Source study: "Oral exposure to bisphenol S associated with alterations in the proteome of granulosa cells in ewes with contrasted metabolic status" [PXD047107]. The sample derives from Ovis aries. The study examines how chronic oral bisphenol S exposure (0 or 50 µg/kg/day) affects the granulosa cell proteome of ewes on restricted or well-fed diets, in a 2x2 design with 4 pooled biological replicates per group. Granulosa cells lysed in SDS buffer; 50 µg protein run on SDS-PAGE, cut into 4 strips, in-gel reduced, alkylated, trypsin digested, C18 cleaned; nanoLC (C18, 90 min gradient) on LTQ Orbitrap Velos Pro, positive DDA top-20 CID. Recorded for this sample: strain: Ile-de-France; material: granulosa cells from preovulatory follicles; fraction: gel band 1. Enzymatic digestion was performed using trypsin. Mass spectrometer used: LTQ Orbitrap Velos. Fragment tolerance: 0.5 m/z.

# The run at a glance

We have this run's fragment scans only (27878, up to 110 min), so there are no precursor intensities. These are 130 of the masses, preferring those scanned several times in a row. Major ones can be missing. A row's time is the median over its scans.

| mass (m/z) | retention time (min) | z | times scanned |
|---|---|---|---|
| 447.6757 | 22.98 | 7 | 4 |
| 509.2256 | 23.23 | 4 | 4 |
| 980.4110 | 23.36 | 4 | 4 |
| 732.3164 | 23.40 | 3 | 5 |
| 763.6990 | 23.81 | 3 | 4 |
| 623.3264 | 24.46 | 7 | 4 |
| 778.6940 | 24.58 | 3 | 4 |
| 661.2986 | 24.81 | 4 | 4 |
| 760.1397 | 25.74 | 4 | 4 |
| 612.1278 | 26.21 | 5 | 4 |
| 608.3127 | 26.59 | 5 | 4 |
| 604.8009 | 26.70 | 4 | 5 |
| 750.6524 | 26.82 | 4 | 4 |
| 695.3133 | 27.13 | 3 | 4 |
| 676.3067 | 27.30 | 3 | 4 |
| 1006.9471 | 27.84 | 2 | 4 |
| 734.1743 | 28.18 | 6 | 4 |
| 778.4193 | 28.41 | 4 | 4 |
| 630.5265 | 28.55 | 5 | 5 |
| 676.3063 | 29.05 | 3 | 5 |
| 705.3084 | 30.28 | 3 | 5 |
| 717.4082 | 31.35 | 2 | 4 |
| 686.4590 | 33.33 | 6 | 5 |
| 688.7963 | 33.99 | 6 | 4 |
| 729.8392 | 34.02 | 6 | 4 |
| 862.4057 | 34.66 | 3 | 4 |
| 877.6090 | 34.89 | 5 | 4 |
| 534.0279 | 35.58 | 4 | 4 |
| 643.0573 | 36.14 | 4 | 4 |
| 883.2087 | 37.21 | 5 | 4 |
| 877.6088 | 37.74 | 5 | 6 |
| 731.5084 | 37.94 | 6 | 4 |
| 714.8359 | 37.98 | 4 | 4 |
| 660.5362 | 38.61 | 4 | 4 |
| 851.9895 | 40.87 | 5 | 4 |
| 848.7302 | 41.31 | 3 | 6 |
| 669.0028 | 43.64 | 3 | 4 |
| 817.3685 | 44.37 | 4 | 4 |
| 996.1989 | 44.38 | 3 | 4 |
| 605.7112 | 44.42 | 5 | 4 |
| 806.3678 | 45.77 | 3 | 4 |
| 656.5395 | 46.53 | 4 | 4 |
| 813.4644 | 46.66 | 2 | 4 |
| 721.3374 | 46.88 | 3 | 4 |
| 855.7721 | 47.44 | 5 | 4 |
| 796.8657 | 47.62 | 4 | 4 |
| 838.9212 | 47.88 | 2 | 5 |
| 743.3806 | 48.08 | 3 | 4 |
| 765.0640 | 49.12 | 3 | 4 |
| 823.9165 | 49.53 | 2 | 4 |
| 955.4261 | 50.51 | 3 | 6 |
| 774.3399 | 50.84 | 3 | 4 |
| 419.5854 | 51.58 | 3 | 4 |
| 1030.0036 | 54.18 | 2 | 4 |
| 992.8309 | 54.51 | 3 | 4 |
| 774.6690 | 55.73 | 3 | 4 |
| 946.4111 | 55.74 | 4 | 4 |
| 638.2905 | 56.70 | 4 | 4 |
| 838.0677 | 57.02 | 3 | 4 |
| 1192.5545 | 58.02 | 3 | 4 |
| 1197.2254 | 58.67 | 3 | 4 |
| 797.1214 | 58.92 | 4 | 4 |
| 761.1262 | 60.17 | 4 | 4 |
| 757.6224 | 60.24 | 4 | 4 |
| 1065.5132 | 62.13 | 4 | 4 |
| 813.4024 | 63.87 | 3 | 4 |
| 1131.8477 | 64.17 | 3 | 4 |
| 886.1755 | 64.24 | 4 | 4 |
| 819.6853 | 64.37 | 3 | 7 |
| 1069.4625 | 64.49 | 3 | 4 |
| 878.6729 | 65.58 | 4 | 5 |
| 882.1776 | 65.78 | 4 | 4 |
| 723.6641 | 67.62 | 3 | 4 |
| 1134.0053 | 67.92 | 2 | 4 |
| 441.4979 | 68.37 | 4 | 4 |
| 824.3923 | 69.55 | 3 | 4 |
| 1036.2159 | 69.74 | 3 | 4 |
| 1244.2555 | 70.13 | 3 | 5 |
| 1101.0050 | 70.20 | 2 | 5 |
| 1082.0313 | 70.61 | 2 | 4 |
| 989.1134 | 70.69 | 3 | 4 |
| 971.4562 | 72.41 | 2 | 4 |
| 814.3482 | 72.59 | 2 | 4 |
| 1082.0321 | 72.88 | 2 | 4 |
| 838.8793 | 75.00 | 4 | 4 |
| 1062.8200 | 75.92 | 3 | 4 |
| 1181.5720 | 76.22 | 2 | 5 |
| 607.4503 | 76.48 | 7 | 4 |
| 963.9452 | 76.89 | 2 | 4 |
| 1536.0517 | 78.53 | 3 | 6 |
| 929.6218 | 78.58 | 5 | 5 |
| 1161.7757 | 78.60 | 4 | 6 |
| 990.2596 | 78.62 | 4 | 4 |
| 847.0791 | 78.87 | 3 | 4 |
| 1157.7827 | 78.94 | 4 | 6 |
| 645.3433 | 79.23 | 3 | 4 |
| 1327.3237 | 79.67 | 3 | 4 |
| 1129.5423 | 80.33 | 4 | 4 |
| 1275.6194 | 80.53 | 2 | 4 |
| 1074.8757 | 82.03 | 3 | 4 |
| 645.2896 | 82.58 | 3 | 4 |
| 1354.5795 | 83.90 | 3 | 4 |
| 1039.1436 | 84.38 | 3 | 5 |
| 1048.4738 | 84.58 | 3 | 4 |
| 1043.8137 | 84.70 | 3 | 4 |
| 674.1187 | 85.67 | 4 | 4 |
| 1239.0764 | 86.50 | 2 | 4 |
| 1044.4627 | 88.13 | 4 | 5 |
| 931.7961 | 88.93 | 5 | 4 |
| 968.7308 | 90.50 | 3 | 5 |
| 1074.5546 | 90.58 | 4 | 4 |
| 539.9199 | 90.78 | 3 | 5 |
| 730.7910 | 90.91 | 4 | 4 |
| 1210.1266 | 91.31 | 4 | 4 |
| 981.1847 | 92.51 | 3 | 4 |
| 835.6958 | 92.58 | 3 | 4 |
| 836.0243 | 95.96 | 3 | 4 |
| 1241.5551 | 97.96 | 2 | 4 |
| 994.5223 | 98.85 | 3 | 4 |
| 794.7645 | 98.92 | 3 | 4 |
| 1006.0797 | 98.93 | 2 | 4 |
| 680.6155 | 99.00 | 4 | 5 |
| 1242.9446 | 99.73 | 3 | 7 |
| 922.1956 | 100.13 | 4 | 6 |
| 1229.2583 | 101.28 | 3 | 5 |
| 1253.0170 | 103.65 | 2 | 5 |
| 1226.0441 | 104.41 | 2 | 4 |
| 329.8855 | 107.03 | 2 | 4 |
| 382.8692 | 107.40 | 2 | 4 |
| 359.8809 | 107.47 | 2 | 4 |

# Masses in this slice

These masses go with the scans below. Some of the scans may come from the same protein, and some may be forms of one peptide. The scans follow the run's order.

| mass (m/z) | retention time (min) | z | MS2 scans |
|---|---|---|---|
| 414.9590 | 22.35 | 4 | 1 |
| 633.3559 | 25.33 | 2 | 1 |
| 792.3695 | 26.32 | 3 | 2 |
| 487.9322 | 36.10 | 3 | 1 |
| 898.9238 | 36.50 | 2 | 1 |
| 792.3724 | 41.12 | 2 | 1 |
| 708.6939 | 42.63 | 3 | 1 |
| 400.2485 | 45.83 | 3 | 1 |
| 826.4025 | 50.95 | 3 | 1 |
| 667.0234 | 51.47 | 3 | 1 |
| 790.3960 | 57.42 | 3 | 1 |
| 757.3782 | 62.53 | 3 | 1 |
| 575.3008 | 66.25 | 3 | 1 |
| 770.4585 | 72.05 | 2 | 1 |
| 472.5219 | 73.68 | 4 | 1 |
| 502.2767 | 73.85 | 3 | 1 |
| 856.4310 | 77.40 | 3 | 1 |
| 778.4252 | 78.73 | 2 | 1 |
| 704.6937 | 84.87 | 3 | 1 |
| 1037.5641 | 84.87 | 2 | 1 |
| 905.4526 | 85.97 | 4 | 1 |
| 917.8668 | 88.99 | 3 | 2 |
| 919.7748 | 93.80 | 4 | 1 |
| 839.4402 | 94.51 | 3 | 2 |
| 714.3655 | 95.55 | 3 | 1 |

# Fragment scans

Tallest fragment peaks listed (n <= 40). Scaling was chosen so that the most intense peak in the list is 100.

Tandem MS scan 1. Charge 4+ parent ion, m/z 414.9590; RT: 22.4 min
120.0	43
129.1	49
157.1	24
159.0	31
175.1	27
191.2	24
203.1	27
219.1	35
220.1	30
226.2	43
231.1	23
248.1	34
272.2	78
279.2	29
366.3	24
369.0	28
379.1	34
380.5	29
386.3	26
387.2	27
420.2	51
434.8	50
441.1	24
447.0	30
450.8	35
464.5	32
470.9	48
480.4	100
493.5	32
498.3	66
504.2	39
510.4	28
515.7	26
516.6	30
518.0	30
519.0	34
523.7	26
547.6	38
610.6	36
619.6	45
Identified fragments: 129.1 [y1-H2O+], 159.0 [imm(W)], 248.1 [b2+], 279.2 [y4++], 386.3 [y6++ or b8-H2O++], 420.2 [y3+ or b4+], 434.8 [y7++], 470.9 [y13+++], 547.6 [y9++], 619.6 [y11++ or b12++]
Best match: C(+57.02)SATGSPKPTIHWSK [0.99]
Source protein: Heparan sulfate proteoglycan 2 (HSPG2, A0AC11C1J8)

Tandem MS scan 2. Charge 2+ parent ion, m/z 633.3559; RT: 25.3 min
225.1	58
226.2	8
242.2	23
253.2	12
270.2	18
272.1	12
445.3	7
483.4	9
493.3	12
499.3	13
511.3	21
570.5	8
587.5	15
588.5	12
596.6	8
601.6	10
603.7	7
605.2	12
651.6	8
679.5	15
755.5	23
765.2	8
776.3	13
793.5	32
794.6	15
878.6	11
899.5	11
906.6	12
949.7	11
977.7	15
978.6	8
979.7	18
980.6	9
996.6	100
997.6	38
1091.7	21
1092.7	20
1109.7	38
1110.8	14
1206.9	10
Identified fragments: 242.2 [a2+], 253.2 [b2-NH3+], 270.2 [b2+], 483.4 [a5+], 493.3 [b5-H2O+], 511.3 [b5+], 570.5 [y5-NH3+], 587.5 [y5+], 651.6 [a7+], 679.5 [b7+], 755.5 [y7+], 793.5 [b8+], 794.6 [b8+ M+1], 878.6 [a9+], 899.5 [y9+], 906.6 [b9+], 949.7 [a10+], 977.7 [b10+], 978.6 [b10+ M+1], 996.6 [y10+], 997.6 [y10+ M+1], 1091.7 [b11+], 1109.7 [y11+], 1110.8 [y11+ M+1]
Best match: RIPGSPANLANR [0.99]
Source protein: Heparan sulfate proteoglycan 2 (HSPG2, A0AC11C1J8)

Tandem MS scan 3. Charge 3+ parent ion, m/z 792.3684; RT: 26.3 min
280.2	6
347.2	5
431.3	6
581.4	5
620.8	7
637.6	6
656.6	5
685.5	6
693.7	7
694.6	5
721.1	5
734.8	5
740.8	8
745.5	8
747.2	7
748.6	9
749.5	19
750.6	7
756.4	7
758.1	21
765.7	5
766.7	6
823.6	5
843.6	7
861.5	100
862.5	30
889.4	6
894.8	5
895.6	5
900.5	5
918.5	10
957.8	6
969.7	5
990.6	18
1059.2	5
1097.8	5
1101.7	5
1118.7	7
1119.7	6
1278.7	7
Identified fragments: 431.3 [b7++], 748.6 [y6-NH3+ or b6+], 758.1 [y13++], 843.6 [b7-H2O+], 861.5 [b7+], 900.5 [b8-H2O+], 918.5 [b8+], 1278.7 [b11-H2O+]
Best match: KEDSC(+57.02)QLGYSQGPC(+57.02)LGMFK(+14.02)R [0.25]
Source protein: Inter-alpha-trypsin inhibitor (P62757), if the peptide is right

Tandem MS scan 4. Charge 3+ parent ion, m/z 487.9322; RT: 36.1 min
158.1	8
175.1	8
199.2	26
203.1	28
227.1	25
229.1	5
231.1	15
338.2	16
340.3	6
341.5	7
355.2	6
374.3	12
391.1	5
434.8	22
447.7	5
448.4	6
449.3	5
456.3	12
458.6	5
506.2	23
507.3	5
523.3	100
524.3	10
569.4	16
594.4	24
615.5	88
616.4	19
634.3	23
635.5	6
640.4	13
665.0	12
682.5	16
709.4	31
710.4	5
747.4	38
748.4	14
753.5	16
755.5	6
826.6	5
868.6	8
Identified fragments: 158.1 [y1-NH3+], 175.1 [y1+], 338.2 [y2+], 355.2 [y6++], 434.8 [b8++], 506.2 [y4-NH3+], 507.3 [y4-NH3+ M+1], 523.3 [y4+], 524.3 [y4+ M+1], 569.4 [b5+], 594.4 [y5+], 682.5 [b6+], 709.4 [y6+], 710.4 [y6+ M+1], 753.5 [b7+], 868.6 [b8+]
Best match: IARVELADAGQYR [0.99]
Source protein: Heparan sulfate proteoglycan 2 (HSPG2, A0AC11C1J8)

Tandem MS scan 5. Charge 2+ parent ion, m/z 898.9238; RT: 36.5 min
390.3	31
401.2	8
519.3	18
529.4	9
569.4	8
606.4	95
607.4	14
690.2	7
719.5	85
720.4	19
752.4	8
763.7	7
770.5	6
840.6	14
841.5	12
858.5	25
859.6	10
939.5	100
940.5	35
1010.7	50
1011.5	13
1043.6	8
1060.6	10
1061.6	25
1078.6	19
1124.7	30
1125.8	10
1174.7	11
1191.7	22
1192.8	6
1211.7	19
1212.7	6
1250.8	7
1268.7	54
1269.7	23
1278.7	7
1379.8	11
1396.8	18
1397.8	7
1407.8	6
Identified fragments: 390.3 [y3+], 401.2 [b4+], 519.3 [y4+], 529.4 [b5+], 569.4 [b6-NH3+], 606.4 [y5+], 607.4 [y5+ M+1], 690.2 [y13-H2O++], 719.5 [y6+], 720.4 [y6+ M+1], 763.7 [y14++], 770.5 [b8-NH3+], 858.5 [b9+], 859.6 [b9+ M+1], 939.5 [y8+], 940.5 [y8+ M+1], 1010.7 [y9+], 1011.5 [y9+ M+1], 1060.6 [b11-H2O+], 1061.6 [b11-NH3+], 1078.6 [b11+], 1124.7 [y10+], 1125.8 [y10+ M+1], 1174.7 [b12-NH3+], 1191.7 [b12+], 1192.8 [b12+ M+1], 1211.7 [y11+], 1212.7 [y11+ M+1], 1268.7 [y12+], 1269.7 [y12+ M+1], 1278.7 [b13+], 1379.8 [y13-NH3+ or a14+], 1396.8 [y13+], 1397.8 [y13+ M+1], 1407.8 [b14+]
Best match: TGIEQGSNAGYLSESQR [0.99]
Source protein: Trifunctional enzyme subunit alpha, mitochondrial (HADHA, B6UV59)

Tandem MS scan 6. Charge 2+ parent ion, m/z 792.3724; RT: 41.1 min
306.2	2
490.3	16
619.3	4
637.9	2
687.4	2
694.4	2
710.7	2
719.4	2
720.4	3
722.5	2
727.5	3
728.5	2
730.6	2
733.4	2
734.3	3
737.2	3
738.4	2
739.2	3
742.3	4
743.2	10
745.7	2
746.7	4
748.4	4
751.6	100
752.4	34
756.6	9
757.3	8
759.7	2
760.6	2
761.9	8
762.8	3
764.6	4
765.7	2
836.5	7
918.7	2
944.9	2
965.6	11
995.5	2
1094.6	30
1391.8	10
Identified fragments: 306.2 [y2+], 490.3 [y4+], 619.3 [y5+], 719.4 [b8-H2O+], 720.4 [b8-NH3+], 748.4 [y6+], 757.3 [y14++], 836.5 [b9+], 965.6 [b10+], 1094.6 [b11+], 1391.8 [b14+]
Best match: AVTEGAHAVEEPSIC(+71.04) [0.90]
Source protein: NADH:ubiquinone oxidoreductase core subunit S1 (NDUFS1, A0AC11BNQ0)

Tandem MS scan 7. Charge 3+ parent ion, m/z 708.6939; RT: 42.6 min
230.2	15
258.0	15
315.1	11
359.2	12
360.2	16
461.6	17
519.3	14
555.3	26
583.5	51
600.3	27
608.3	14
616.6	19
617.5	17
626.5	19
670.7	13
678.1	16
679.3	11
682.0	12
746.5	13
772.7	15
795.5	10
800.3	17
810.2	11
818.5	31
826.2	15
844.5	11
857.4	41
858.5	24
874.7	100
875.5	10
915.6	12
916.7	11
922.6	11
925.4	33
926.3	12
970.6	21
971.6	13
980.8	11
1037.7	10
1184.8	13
Identified fragments: 258.0 [b2-H2O+ or y2-NH3+], 359.2 [b3-H2O+], 360.2 [b3-NH3+], 519.3 [y9++], 583.5 [y15+++], 600.3 [y5+], 670.7 [b11++], 682.0 [y12++], 826.2 [y14++], 857.4 [b7-H2O+], 858.5 [b7-H2O+ M+1], 874.7 [y15++], 922.6 [y8+], 925.4 [b16++ or y16++], 970.6 [b8-H2O+], 971.6 [b8-H2O+ M+1], 1037.7 [y9+]
Best match: QFTPC(+57.02)QLLVDHANNPNKK [0.99]
Source protein: Trifunctional enzyme subunit alpha, mitochondrial (HADHA, B6UV59)

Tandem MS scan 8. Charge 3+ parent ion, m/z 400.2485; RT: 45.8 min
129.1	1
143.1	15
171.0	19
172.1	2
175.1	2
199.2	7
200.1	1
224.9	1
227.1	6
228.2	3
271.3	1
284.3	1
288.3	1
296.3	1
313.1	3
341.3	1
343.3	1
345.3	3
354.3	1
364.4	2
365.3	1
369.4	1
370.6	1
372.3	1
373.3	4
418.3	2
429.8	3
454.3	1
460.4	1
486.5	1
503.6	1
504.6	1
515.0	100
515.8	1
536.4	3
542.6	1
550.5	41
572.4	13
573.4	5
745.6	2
Identified fragments: 143.1 [a2+], 171.0 [b2+], 345.3 [b7-H2O++], 373.3 [y6++], 429.8 [y7++], 515.0 [y9++], 550.5 [y10++]
Best match: VAGLLPRPTFK [0.99]
Source protein: CLPTM1 regulator of GABA type A receptor forward trafficking (CLPTM1, A0AC11EMZ8)

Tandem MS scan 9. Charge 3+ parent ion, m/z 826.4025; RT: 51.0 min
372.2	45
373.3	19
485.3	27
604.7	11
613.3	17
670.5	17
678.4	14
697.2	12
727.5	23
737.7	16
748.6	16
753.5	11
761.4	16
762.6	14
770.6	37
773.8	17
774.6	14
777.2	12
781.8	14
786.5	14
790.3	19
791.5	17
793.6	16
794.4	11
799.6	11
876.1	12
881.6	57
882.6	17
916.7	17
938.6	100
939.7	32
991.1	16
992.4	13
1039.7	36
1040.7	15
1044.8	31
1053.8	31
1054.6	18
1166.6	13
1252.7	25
Identified fragments: 372.2 [y3+], 485.3 [y4+], 613.3 [y12++ or y5+], 670.5 [y6+], 727.5 [y7+], 761.4 [b14-H2O++], 770.6 [b14++], 876.1 [b17++], 881.6 [y9+], 882.6 [y9+ M+1], 938.6 [y10+], 939.7 [y10+ M+1], 1039.7 [y11+], 1040.7 [y11+ M+1], 1044.8 [b21-H2O++], 1053.8 [b21++], 1252.7 [b12+]
Best match: C(+57.02)SATGHPTPSLE(+14.02)WTGGPGGQLPQK [0.35]
Source protein: Heparan sulfate proteoglycan 2 (HSPG2, A0AC11C1J8), if the peptide is right

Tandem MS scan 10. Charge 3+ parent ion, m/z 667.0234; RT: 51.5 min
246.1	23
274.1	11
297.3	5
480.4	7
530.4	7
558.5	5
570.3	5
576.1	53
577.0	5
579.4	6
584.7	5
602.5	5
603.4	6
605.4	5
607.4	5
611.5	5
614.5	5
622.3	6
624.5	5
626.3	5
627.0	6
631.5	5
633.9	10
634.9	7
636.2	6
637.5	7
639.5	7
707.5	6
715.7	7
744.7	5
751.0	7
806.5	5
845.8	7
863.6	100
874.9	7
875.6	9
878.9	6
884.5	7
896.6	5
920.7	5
Identified fragments: 246.1 [y2+], 274.1 [b2+], 480.4 [y4+], 558.5 [y10++], 570.3 [b5+], 576.1 [y16+++], 579.4 [y5+], 707.5 [y6+], 715.7 [y13++], 751.0 [y14++], 806.5 [y7+], 863.6 [y16++], 884.5 [b8+]
Best match: C(+57.02)LPQADQAPLVVQVHPAR [0.99]
Source protein: Heparan sulfate proteoglycan 2 (HSPG2, A0AC11C1J8)

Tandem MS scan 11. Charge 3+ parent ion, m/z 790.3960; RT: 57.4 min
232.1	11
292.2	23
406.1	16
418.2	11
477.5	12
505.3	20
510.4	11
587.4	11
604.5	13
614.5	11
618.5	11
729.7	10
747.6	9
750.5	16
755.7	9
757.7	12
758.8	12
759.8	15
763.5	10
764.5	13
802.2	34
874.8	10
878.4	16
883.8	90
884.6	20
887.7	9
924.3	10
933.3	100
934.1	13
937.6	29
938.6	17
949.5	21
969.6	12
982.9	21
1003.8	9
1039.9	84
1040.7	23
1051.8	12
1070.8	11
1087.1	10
Identified fragments: 232.1 [y2+], 292.2 [b2+], 406.1 [b3+], 418.2 [y4+], 505.3 [b4+], 587.4 [b5-NH3+], 604.5 [b5+], 618.5 [y6+], 747.6 [y7+], 750.5 [b6-NH3+], 802.2 [y15++], 883.8 [y16++], 933.3 [y17++], 982.9 [y18++], 1039.9 [y19++]
Best match: YQNVVYPVRIESSSESLAN(+0.98)GR [0.85]
Source protein: Heparan sulfate proteoglycan 2 (HSPG2, A0AC11C1J8)

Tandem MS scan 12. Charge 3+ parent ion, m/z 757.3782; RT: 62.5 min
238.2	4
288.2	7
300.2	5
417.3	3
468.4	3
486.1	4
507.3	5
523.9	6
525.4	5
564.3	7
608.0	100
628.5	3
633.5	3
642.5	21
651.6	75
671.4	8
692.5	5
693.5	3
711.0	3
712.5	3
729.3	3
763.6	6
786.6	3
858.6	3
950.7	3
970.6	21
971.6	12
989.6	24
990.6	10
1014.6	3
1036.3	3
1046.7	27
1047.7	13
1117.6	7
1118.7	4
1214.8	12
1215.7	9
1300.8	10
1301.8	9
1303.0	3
Identified fragments: 288.2 [y2+], 486.1 [y9++], 671.4 [y6+], 786.6 [y7+], 970.6 [y9+], 1300.8 [b12+], 1301.8 [b12+ M+1]
Best match: SIGASVEFHC(+71.04)VVPSDPGTQLR [0.35]
Source protein: Heparan sulfate proteoglycan 2 (HSPG2, A0AC11C1J8), if the peptide is right

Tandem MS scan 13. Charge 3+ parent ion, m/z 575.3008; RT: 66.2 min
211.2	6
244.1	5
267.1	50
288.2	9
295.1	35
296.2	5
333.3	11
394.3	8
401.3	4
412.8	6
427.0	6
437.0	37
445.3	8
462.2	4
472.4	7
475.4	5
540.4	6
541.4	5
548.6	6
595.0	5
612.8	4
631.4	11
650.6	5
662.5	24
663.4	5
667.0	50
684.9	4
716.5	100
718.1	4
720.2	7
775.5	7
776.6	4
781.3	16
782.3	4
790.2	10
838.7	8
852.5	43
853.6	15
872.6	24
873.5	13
Identified fragments: 288.2 [b2+], 333.3 [y2+], 401.3 [b3+], 427.0 [b8++], 437.0 [y7++], 445.3 [y3-NH3+], 462.2 [y3+], 472.4 [y8++], 475.4 [b9++], 662.5 [y5+], 663.4 [y5+ M+1], 852.5 [b8+], 853.6 [b8+ M+1], 872.6 [y7+], 873.5 [y7+ M+1]
Best match: C(+71.04)LIHDGAAPISLEWK [0.70]
Source protein: Heparan sulfate proteoglycan 2 (HSPG2, A0AC11C1J8), if the peptide is right

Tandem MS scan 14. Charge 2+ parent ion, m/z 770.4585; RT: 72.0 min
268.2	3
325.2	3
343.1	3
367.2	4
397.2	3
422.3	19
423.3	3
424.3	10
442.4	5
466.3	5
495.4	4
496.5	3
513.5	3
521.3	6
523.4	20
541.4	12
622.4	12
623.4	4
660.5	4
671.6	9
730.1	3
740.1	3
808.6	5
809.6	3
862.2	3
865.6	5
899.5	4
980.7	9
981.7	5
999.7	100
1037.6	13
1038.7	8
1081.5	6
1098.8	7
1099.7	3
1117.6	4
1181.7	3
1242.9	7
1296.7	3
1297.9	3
Identified fragments: 424.3 [b5-H2O+], 442.4 [b5+], 513.5 [a6+], 523.4 [b6-H2O+], 541.4 [b6+], 660.5 [y6+], 671.6 [y13++], 999.7 [y9+], 1037.6 [b11-NH3+], 1038.7 [b11-NH3+ M+1], 1098.8 [y10+], 1099.7 [y10+ M+1], 1242.9 [y12+]
Best match: VVVGSVPLESSVLVR [0.90]
Source protein: Heparan sulfate proteoglycan 2 (HSPG2, A0AC11C1J8)

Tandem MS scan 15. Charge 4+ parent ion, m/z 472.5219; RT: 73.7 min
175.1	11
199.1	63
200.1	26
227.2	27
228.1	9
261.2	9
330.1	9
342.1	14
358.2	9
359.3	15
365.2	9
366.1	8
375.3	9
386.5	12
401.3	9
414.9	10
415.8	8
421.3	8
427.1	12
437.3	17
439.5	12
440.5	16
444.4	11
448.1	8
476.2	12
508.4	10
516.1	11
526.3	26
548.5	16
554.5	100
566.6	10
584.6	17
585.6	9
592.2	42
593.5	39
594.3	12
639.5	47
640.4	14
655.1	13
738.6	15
Identified fragments: 199.1 [a2+], 227.2 [b2+], 342.1 [b3+], 437.3 [b4-H2O+], 526.3 [y4+], 554.5 [y15+++], 592.2 [y16+++ or b5+], 639.5 [y5+], 640.4 [y5+ M+1], 738.6 [y6+]
Best match: LIDLHTNVATAVLEHIK [0.85]
Source protein: Sec1 family domain containing 1 (SCFD1, A0AC11EJ73)

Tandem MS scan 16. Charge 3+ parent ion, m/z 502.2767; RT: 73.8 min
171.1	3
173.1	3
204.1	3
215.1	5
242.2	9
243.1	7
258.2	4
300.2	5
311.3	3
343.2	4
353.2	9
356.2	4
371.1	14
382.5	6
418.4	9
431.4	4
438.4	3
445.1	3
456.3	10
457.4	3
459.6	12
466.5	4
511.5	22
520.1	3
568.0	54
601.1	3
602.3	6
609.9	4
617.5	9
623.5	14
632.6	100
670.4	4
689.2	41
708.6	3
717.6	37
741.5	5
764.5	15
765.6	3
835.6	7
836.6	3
Identified fragments: 204.1 [y2+], 242.2 [b3+], 343.2 [a4+], 353.2 [b4-H2O+], 371.1 [b4+ or b7++], 418.4 [y8++], 431.4 [y4+], 456.3 [a5+], 459.6 [y12+++], 511.5 [y9++], 568.0 [y10++], 617.5 [y6+], 623.5 [y11-H2O++], 632.6 [y11++], 670.4 [b6+], 689.2 [y12++], 717.6 [y13++], 741.5 [b7+], 764.5 [y7+], 765.6 [y7+ M+1], 835.6 [y8+], 836.6 [y8+ M+1]
Best match: AGIELWAFDAVKGK [0.99]
Source protein: Inter-alpha-trypsin inhibitor (P62757)

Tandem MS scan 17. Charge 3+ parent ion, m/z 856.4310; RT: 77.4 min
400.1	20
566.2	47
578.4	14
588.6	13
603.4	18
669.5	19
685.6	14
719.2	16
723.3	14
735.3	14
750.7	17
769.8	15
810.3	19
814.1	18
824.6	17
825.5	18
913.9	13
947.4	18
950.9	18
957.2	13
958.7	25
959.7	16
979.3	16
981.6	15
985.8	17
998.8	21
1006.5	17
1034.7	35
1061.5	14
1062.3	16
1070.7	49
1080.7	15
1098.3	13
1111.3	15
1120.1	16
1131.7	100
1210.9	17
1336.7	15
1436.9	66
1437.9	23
Identified fragments: 566.2 [y9++], 669.5 [b7+], 719.2 [b14++], 814.1 [y21+++], 824.6 [y6+], 1006.5 [y17++], 1034.7 [y8+], 1070.7 [b10+ or y18++], 1111.3 [y19-H2O++], 1120.1 [y19++], 1131.7 [y9+], 1436.9 [b14+], 1437.9 [b14+ M+1]
Best match: AGEAVQLQC(+57.02)LAHGTPPLTFQWSR [0.90]
Source protein: Heparan sulfate proteoglycan 2 (HSPG2, A0AC11C1J8)

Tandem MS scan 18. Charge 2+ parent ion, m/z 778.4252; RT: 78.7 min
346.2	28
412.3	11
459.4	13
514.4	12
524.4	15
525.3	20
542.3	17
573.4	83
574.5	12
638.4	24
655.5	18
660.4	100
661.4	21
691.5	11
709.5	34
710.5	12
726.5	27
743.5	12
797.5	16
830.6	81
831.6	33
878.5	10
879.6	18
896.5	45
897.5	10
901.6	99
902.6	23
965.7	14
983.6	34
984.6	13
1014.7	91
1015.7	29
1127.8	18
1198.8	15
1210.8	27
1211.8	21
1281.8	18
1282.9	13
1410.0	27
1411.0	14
Identified fragments: 346.2 [y3+], 412.3 [b5-NH3+], 459.4 [y4+], 514.4 [a6+], 524.4 [b6-H2O+], 525.3 [b6-NH3+], 542.3 [b6+], 573.4 [y5+], 574.5 [y5+ M+1], 638.4 [b7-NH3+], 655.5 [b7+], 660.4 [y6+], 661.4 [y6+ M+1], 709.5 [b8-NH3+], 710.5 [b8-NH3+ M+1], 726.5 [b8+], 797.5 [b9+], 830.6 [y8+], 831.6 [y8+ M+1], 878.5 [b10-H2O+], 879.6 [b10-NH3+], 896.5 [b10+], 897.5 [b10+ M+1], 901.6 [y9+], 902.6 [y9+ M+1], 983.6 [b11+], 984.6 [b11+ M+1], 1014.7 [y10+], 1015.7 [y10+ M+1], 1127.8 [y11+], 1198.8 [y12+], 1210.8 [b13+], 1211.8 [b13+ M+1], 1281.8 [b14+], 1282.9 [b14+ M+1], 1410.0 [b15+], 1411.0 [b15+ M+1]
Best match: NDGAAILAAVSNIAQK [0.99]
Source protein: NADH:ubiquinone oxidoreductase core subunit S1 (NDUFS1, A0AC11BNQ0)

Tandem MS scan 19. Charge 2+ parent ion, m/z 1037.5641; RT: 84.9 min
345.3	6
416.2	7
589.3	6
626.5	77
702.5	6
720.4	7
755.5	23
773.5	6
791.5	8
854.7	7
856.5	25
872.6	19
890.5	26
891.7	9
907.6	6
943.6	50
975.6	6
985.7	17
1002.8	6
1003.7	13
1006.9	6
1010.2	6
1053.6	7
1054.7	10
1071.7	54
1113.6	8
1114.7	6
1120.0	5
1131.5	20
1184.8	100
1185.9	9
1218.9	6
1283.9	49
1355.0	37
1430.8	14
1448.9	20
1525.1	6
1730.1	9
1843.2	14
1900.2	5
Identified fragments: 345.3 [y3+], 416.2 [y4+], 589.3 [b6-H2O+], 626.5 [y6+], 702.5 [b7-H2O+], 720.4 [b7+], 755.5 [y7+], 773.5 [b8-H2O+], 791.5 [b8+], 856.5 [y8+], 872.6 [b9-H2O+], 890.5 [b9+], 943.6 [y9+], 975.6 [a10+], 985.7 [b10-H2O+], 1003.7 [b10+], 1053.6 [y10-H2O+], 1054.7 [y10-NH3+], 1071.7 [y10+], 1113.6 [b11-H2O+], 1131.5 [b11+], 1184.8 [y11+], 1185.9 [y11+ M+1], 1218.9 [b12+], 1283.9 [y12+], 1355.0 [y13+], 1430.8 [b14-H2O+], 1448.9 [b14+], 1525.1 [y15+], 1730.1 [b17+], 1843.2 [b18+], 1900.2 [b19+]
Best match: YELGSGLAVLQSTEPLALGR [0.99]
Source protein: Heparan sulfate proteoglycan 2 (HSPG2, A0AC11C1J8)

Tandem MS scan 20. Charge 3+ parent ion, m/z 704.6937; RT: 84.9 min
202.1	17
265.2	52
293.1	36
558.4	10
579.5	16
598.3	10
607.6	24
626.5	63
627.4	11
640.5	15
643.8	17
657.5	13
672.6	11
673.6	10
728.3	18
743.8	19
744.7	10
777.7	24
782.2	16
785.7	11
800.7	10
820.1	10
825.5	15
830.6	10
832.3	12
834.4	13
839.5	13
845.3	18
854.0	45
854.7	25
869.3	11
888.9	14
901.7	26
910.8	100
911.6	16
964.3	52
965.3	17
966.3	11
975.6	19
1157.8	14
Identified fragments: 265.2 [a2+], 293.1 [b2+], 626.5 [y6+], 627.4 [y6+ M+1], 743.8 [b14++], 782.2 [y15++], 825.5 [y16++], 854.0 [y17++], 901.7 [y18-H2O++], 910.8 [y18++]
Best match: YELGSGLAVLQSTEPLALGR with a calcium ion in place of two protons (+37.947 Da) (unlocalised) [0.40]
Source protein: Heparan sulfate proteoglycan 2 (HSPG2, A0AC11C1J8), if the peptide is right

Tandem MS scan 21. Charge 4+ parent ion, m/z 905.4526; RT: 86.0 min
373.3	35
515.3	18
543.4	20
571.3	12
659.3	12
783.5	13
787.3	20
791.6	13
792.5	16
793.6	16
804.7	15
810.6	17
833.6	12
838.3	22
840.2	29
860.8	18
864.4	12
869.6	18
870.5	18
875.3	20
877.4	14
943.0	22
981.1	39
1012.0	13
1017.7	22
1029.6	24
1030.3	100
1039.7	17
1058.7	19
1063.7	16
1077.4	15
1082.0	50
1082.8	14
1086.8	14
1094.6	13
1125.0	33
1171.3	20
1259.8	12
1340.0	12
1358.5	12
Identified fragments: 373.3 [y3+], 515.3 [b5-H2O+], 543.4 [y5+], 787.3 [y7+], 793.6 [b7+], 875.3 [y15++], 943.0 [y25+++], 981.1 [y17++], 1012.0 [b18++], 1017.7 [y9+], 1082.0 [y29+++], 1125.0 [y30+++]
Best match: C(+57.02)SEGVFLLTTTPRPVIVEPLEQLDDEDGLPEK plus a sodium ion in place of a proton (+21.982 Da), site not determined [0.40]
Source protein: Splicing factor proline and glutamine rich (SFPQ, A0AC11BDV7), if the peptide is right

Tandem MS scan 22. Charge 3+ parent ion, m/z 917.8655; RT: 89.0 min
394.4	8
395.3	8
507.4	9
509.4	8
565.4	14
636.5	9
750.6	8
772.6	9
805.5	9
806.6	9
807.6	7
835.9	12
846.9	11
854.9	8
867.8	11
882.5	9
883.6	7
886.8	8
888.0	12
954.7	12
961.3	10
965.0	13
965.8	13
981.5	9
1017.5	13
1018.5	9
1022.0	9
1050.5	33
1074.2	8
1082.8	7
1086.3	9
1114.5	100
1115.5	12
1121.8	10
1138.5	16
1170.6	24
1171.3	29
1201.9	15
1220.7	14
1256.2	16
Identified fragments: 394.4 [b4-H2O+], 395.3 [b4-NH3+], 507.4 [b5-H2O+], 565.4 [b6-NH3+], 636.5 [b7-NH3+], 750.6 [y14++], 772.6 [y7+], 805.5 [b9-H2O+], 835.9 [y16++], 954.7 [b10+], 965.0 [y19++], 1022.0 [y20++], 1050.5 [y21++], 1082.8 [b12+], 1114.5 [y23++], 1121.8 [b13-H2O+], 1170.6 [y24++], 1201.9 [y11+], 1220.7 [y25++]
Best match: QLAVLGAGLMGAGIAQVSVDKGLQTILK [0.90]
Source protein: Trifunctional enzyme subunit alpha, mitochondrial (HADHA, B6UV59)

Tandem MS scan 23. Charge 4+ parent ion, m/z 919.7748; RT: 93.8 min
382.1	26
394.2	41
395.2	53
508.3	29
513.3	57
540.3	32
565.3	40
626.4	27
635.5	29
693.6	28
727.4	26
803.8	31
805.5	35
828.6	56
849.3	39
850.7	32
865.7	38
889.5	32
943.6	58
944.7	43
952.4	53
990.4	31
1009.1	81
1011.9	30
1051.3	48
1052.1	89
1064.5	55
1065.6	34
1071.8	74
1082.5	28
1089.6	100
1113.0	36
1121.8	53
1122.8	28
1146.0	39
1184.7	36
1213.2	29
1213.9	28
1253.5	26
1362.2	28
Identified fragments: 508.3 [b5-NH3+], 513.3 [y5+], 626.4 [y6+], 635.5 [b7-H2O+], 693.6 [b8-NH3+], 727.4 [y7+], 805.5 [b9-H2O+], 828.6 [y8+], 849.3 [y16++], 865.7 [y25+++], 889.5 [y26+++], 943.6 [y9+], 944.7 [y9+ M+1], 1051.3 [y32+++], 1071.8 [y10+], 1082.5 [b12+], 1113.0 [y21++], 1146.0 [y35+++], 1184.7 [y11+], 1213.2 [y23++], 1362.2 [y27++]
Best match: QLAVLGAGLMGAGIAQVSVDKGLQTILKDTTLPALGR [0.90]
Source protein: Trifunctional enzyme subunit alpha, mitochondrial (HADHA, B6UV59)

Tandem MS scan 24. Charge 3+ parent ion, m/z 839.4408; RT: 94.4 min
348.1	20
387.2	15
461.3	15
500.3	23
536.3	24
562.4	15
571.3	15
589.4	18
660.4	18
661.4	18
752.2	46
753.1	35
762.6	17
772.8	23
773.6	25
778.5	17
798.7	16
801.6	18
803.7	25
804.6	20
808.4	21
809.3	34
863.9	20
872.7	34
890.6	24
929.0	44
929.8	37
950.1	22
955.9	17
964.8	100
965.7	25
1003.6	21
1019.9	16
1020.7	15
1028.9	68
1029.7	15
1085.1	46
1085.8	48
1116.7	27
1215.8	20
Identified fragments: 348.1 [b3+], 461.3 [b4+], 562.4 [y4+], 571.3 [b5-H2O+], 589.4 [b5+], 660.4 [b6+], 661.4 [y5+], 762.6 [y6+], 773.6 [b7+], 808.4 [y14++], 872.7 [y15++], 890.6 [y7+], 964.8 [y17++], 1003.6 [y8+], 1019.9 [y18-H2O++], 1028.9 [y18++], 1085.1 [y19++], 1116.7 [y9+], 1215.8 [y10+]
Best match: AEM(+15.99)LQALQSLEAVLIQTVYDHK [0.99]
Source protein: Heparan sulfate proteoglycan 2 (HSPG2, A0AC11C1J8)

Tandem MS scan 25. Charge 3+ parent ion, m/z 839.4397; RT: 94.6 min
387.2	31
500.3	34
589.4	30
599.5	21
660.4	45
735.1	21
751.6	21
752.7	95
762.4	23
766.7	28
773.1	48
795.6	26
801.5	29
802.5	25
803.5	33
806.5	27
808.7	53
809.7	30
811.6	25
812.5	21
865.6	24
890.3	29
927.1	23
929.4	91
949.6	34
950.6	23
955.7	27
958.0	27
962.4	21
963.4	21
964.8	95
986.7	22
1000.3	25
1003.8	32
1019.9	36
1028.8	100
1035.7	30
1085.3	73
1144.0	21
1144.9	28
Same precursor as scan 24 and at about the same time. Shared peaks include that scan's b6+, y6+, y7+, y8+, y14++, y17++, y18++ and y19++.
Identified fragments: 589.4 [b5+], 660.4 [b6+], 762.4 [y6+], 773.1 [y20+++], 808.7 [y14++], 890.3 [y7+], 929.4 [y16++], 955.7 [y17-H2O++], 964.8 [y17++], 1003.8 [y8+], 1028.8 [y18++], 1085.3 [y19++]
Best match: AEM(+15.99)LQALQSLEAVLIQTVYDHK [0.90]
Source protein: Heparan sulfate proteoglycan 2 (HSPG2, A0AC11C1J8)

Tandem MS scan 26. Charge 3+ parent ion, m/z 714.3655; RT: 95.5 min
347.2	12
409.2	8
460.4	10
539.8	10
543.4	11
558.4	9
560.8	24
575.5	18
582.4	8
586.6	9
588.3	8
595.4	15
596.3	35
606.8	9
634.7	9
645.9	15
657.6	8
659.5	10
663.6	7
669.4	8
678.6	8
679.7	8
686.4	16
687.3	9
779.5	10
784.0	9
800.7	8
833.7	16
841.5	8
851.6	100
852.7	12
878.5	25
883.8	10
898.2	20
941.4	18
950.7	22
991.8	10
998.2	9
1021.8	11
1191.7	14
Identified fragments: 347.2 [y3+], 460.4 [y4+], 558.4 [y5-NH3+], 560.8 [b10++], 575.5 [y5+], 596.3 [b11++], 645.9 [b12++], 686.4 [y6-H2O+], 687.3 [y6-H2O+ M+1], 779.5 [b7+], 784.0 [b14++], 841.5 [b15++], 851.6 [y7+], 852.7 [y7+ M+1], 878.5 [b8+], 898.2 [b16++], 941.4 [b17++], 950.7 [y8+], 998.2 [b18++], 1021.8 [y9+], 1191.7 [b11+]
Best match: GFEKADMVIEAVFEDLSLK [0.99]
Source protein: Trifunctional enzyme subunit alpha, mitochondrial (HADHA, B6UV59)

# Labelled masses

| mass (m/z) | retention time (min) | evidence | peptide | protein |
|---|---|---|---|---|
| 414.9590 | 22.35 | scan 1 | C(+57.02)SATGSPKPTIHWSK | HSPG2 |
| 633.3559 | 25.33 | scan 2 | RIPGSPANLANR | HSPG2 |
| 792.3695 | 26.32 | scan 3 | KEDSC(+57.02)QLGYSQGPC(+57.02)LGMFK(+14.02)R (only a guess) | Inter-alpha-trypsin inhibitor (P62757), if the peptide is right |
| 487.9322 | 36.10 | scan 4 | IARVELADAGQYR | HSPG2 |
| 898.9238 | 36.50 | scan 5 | TGIEQGSNAGYLSESQR | HADHA |
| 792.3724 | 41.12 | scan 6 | AVTEGAHAVEEPSIC(+71.04) | NDUFS1 |
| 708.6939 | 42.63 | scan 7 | QFTPC(+57.02)QLLVDHANNPNKK | HADHA |
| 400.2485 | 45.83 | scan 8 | VAGLLPRPTFK | CLPTM1 |
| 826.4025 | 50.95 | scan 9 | C(+57.02)SATGHPTPSLE(+14.02)WTGGPGGQLPQK (only a guess) | HSPG2, if the peptide is right |
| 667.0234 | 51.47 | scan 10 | C(+57.02)LPQADQAPLVVQVHPAR | HSPG2 |
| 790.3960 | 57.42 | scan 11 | YQNVVYPVRIESSSESLAN(+0.98)GR | HSPG2 |
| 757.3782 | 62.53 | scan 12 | SIGASVEFHC(+71.04)VVPSDPGTQLR (only a guess) | HSPG2, if the peptide is right |
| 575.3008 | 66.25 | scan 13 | C(+71.04)LIHDGAAPISLEWK (uncertain) | HSPG2, if the peptide is right |
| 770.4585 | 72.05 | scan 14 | VVVGSVPLESSVLVR | HSPG2 |
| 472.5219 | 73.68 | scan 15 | LIDLHTNVATAVLEHIK | SCFD1 |
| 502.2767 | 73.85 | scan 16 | AGIELWAFDAVKGK | Inter-alpha-trypsin inhibitor (P62757) |
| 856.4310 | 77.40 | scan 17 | AGEAVQLQC(+57.02)LAHGTPPLTFQWSR | HSPG2 |
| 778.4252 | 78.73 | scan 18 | NDGAAILAAVSNIAQK | NDUFS1 |
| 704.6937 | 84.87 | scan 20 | YELGSGLAVLQSTEPLALGR with a calcium ion in place of two protons (+37.947 Da) (unlocalised) (only a guess) | HSPG2, if the peptide is right |
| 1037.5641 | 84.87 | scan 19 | YELGSGLAVLQSTEPLALGR | HSPG2 |
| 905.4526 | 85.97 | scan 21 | C(+57.02)SEGVFLLTTTPRPVIVEPLEQLDDEDGLPEK, carrying a sodium ion in place of a proton (+21.982 Da) at an undetermined site (only a guess) | SFPQ, if the peptide is right |
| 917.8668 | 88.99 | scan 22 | QLAVLGAGLMGAGIAQVSVDKGLQTILK | HADHA |
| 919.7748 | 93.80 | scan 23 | QLAVLGAGLMGAGIAQVSVDKGLQTILKDTTLPALGR | HADHA |
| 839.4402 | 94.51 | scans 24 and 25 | AEM(+15.99)LQALQSLEAVLIQTVYDHK | HSPG2 |
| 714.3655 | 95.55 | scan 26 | GFEKADMVIEAVFEDLSLK | HADHA |

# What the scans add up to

- Scans 1, 2, 4, 10, 11, 14, 17, 19, 24 and 25: 9 peptides of Heparan sulfate proteoglycan 2 (HSPG2, A0AC11C1J8). These scans cover residues 698-719, 1687-1704, 2437-2451, 2557-2577, 3260-3274, 3339-3361, 3569-3581, 3741-3752 and 4026-4045 of its 4424 residues. Scans 9, 12, 13 and 20 may belong here too.
- Scans 5, 7, 22, 23 and 26: 5 peptides of Trifunctional enzyme subunit alpha, mitochondrial (HADHA, B6UV59). These scans cover residues 310-326, 363-399, 437-455 and 743-760 of its 763 residues.
- Scans 6 and 18: 2 peptides of NADH:ubiquinone oxidoreductase core subunit S1 (NDUFS1, A0AC11BNQ0). These scans cover residues 497-512 and 726-740 of its 740 residues.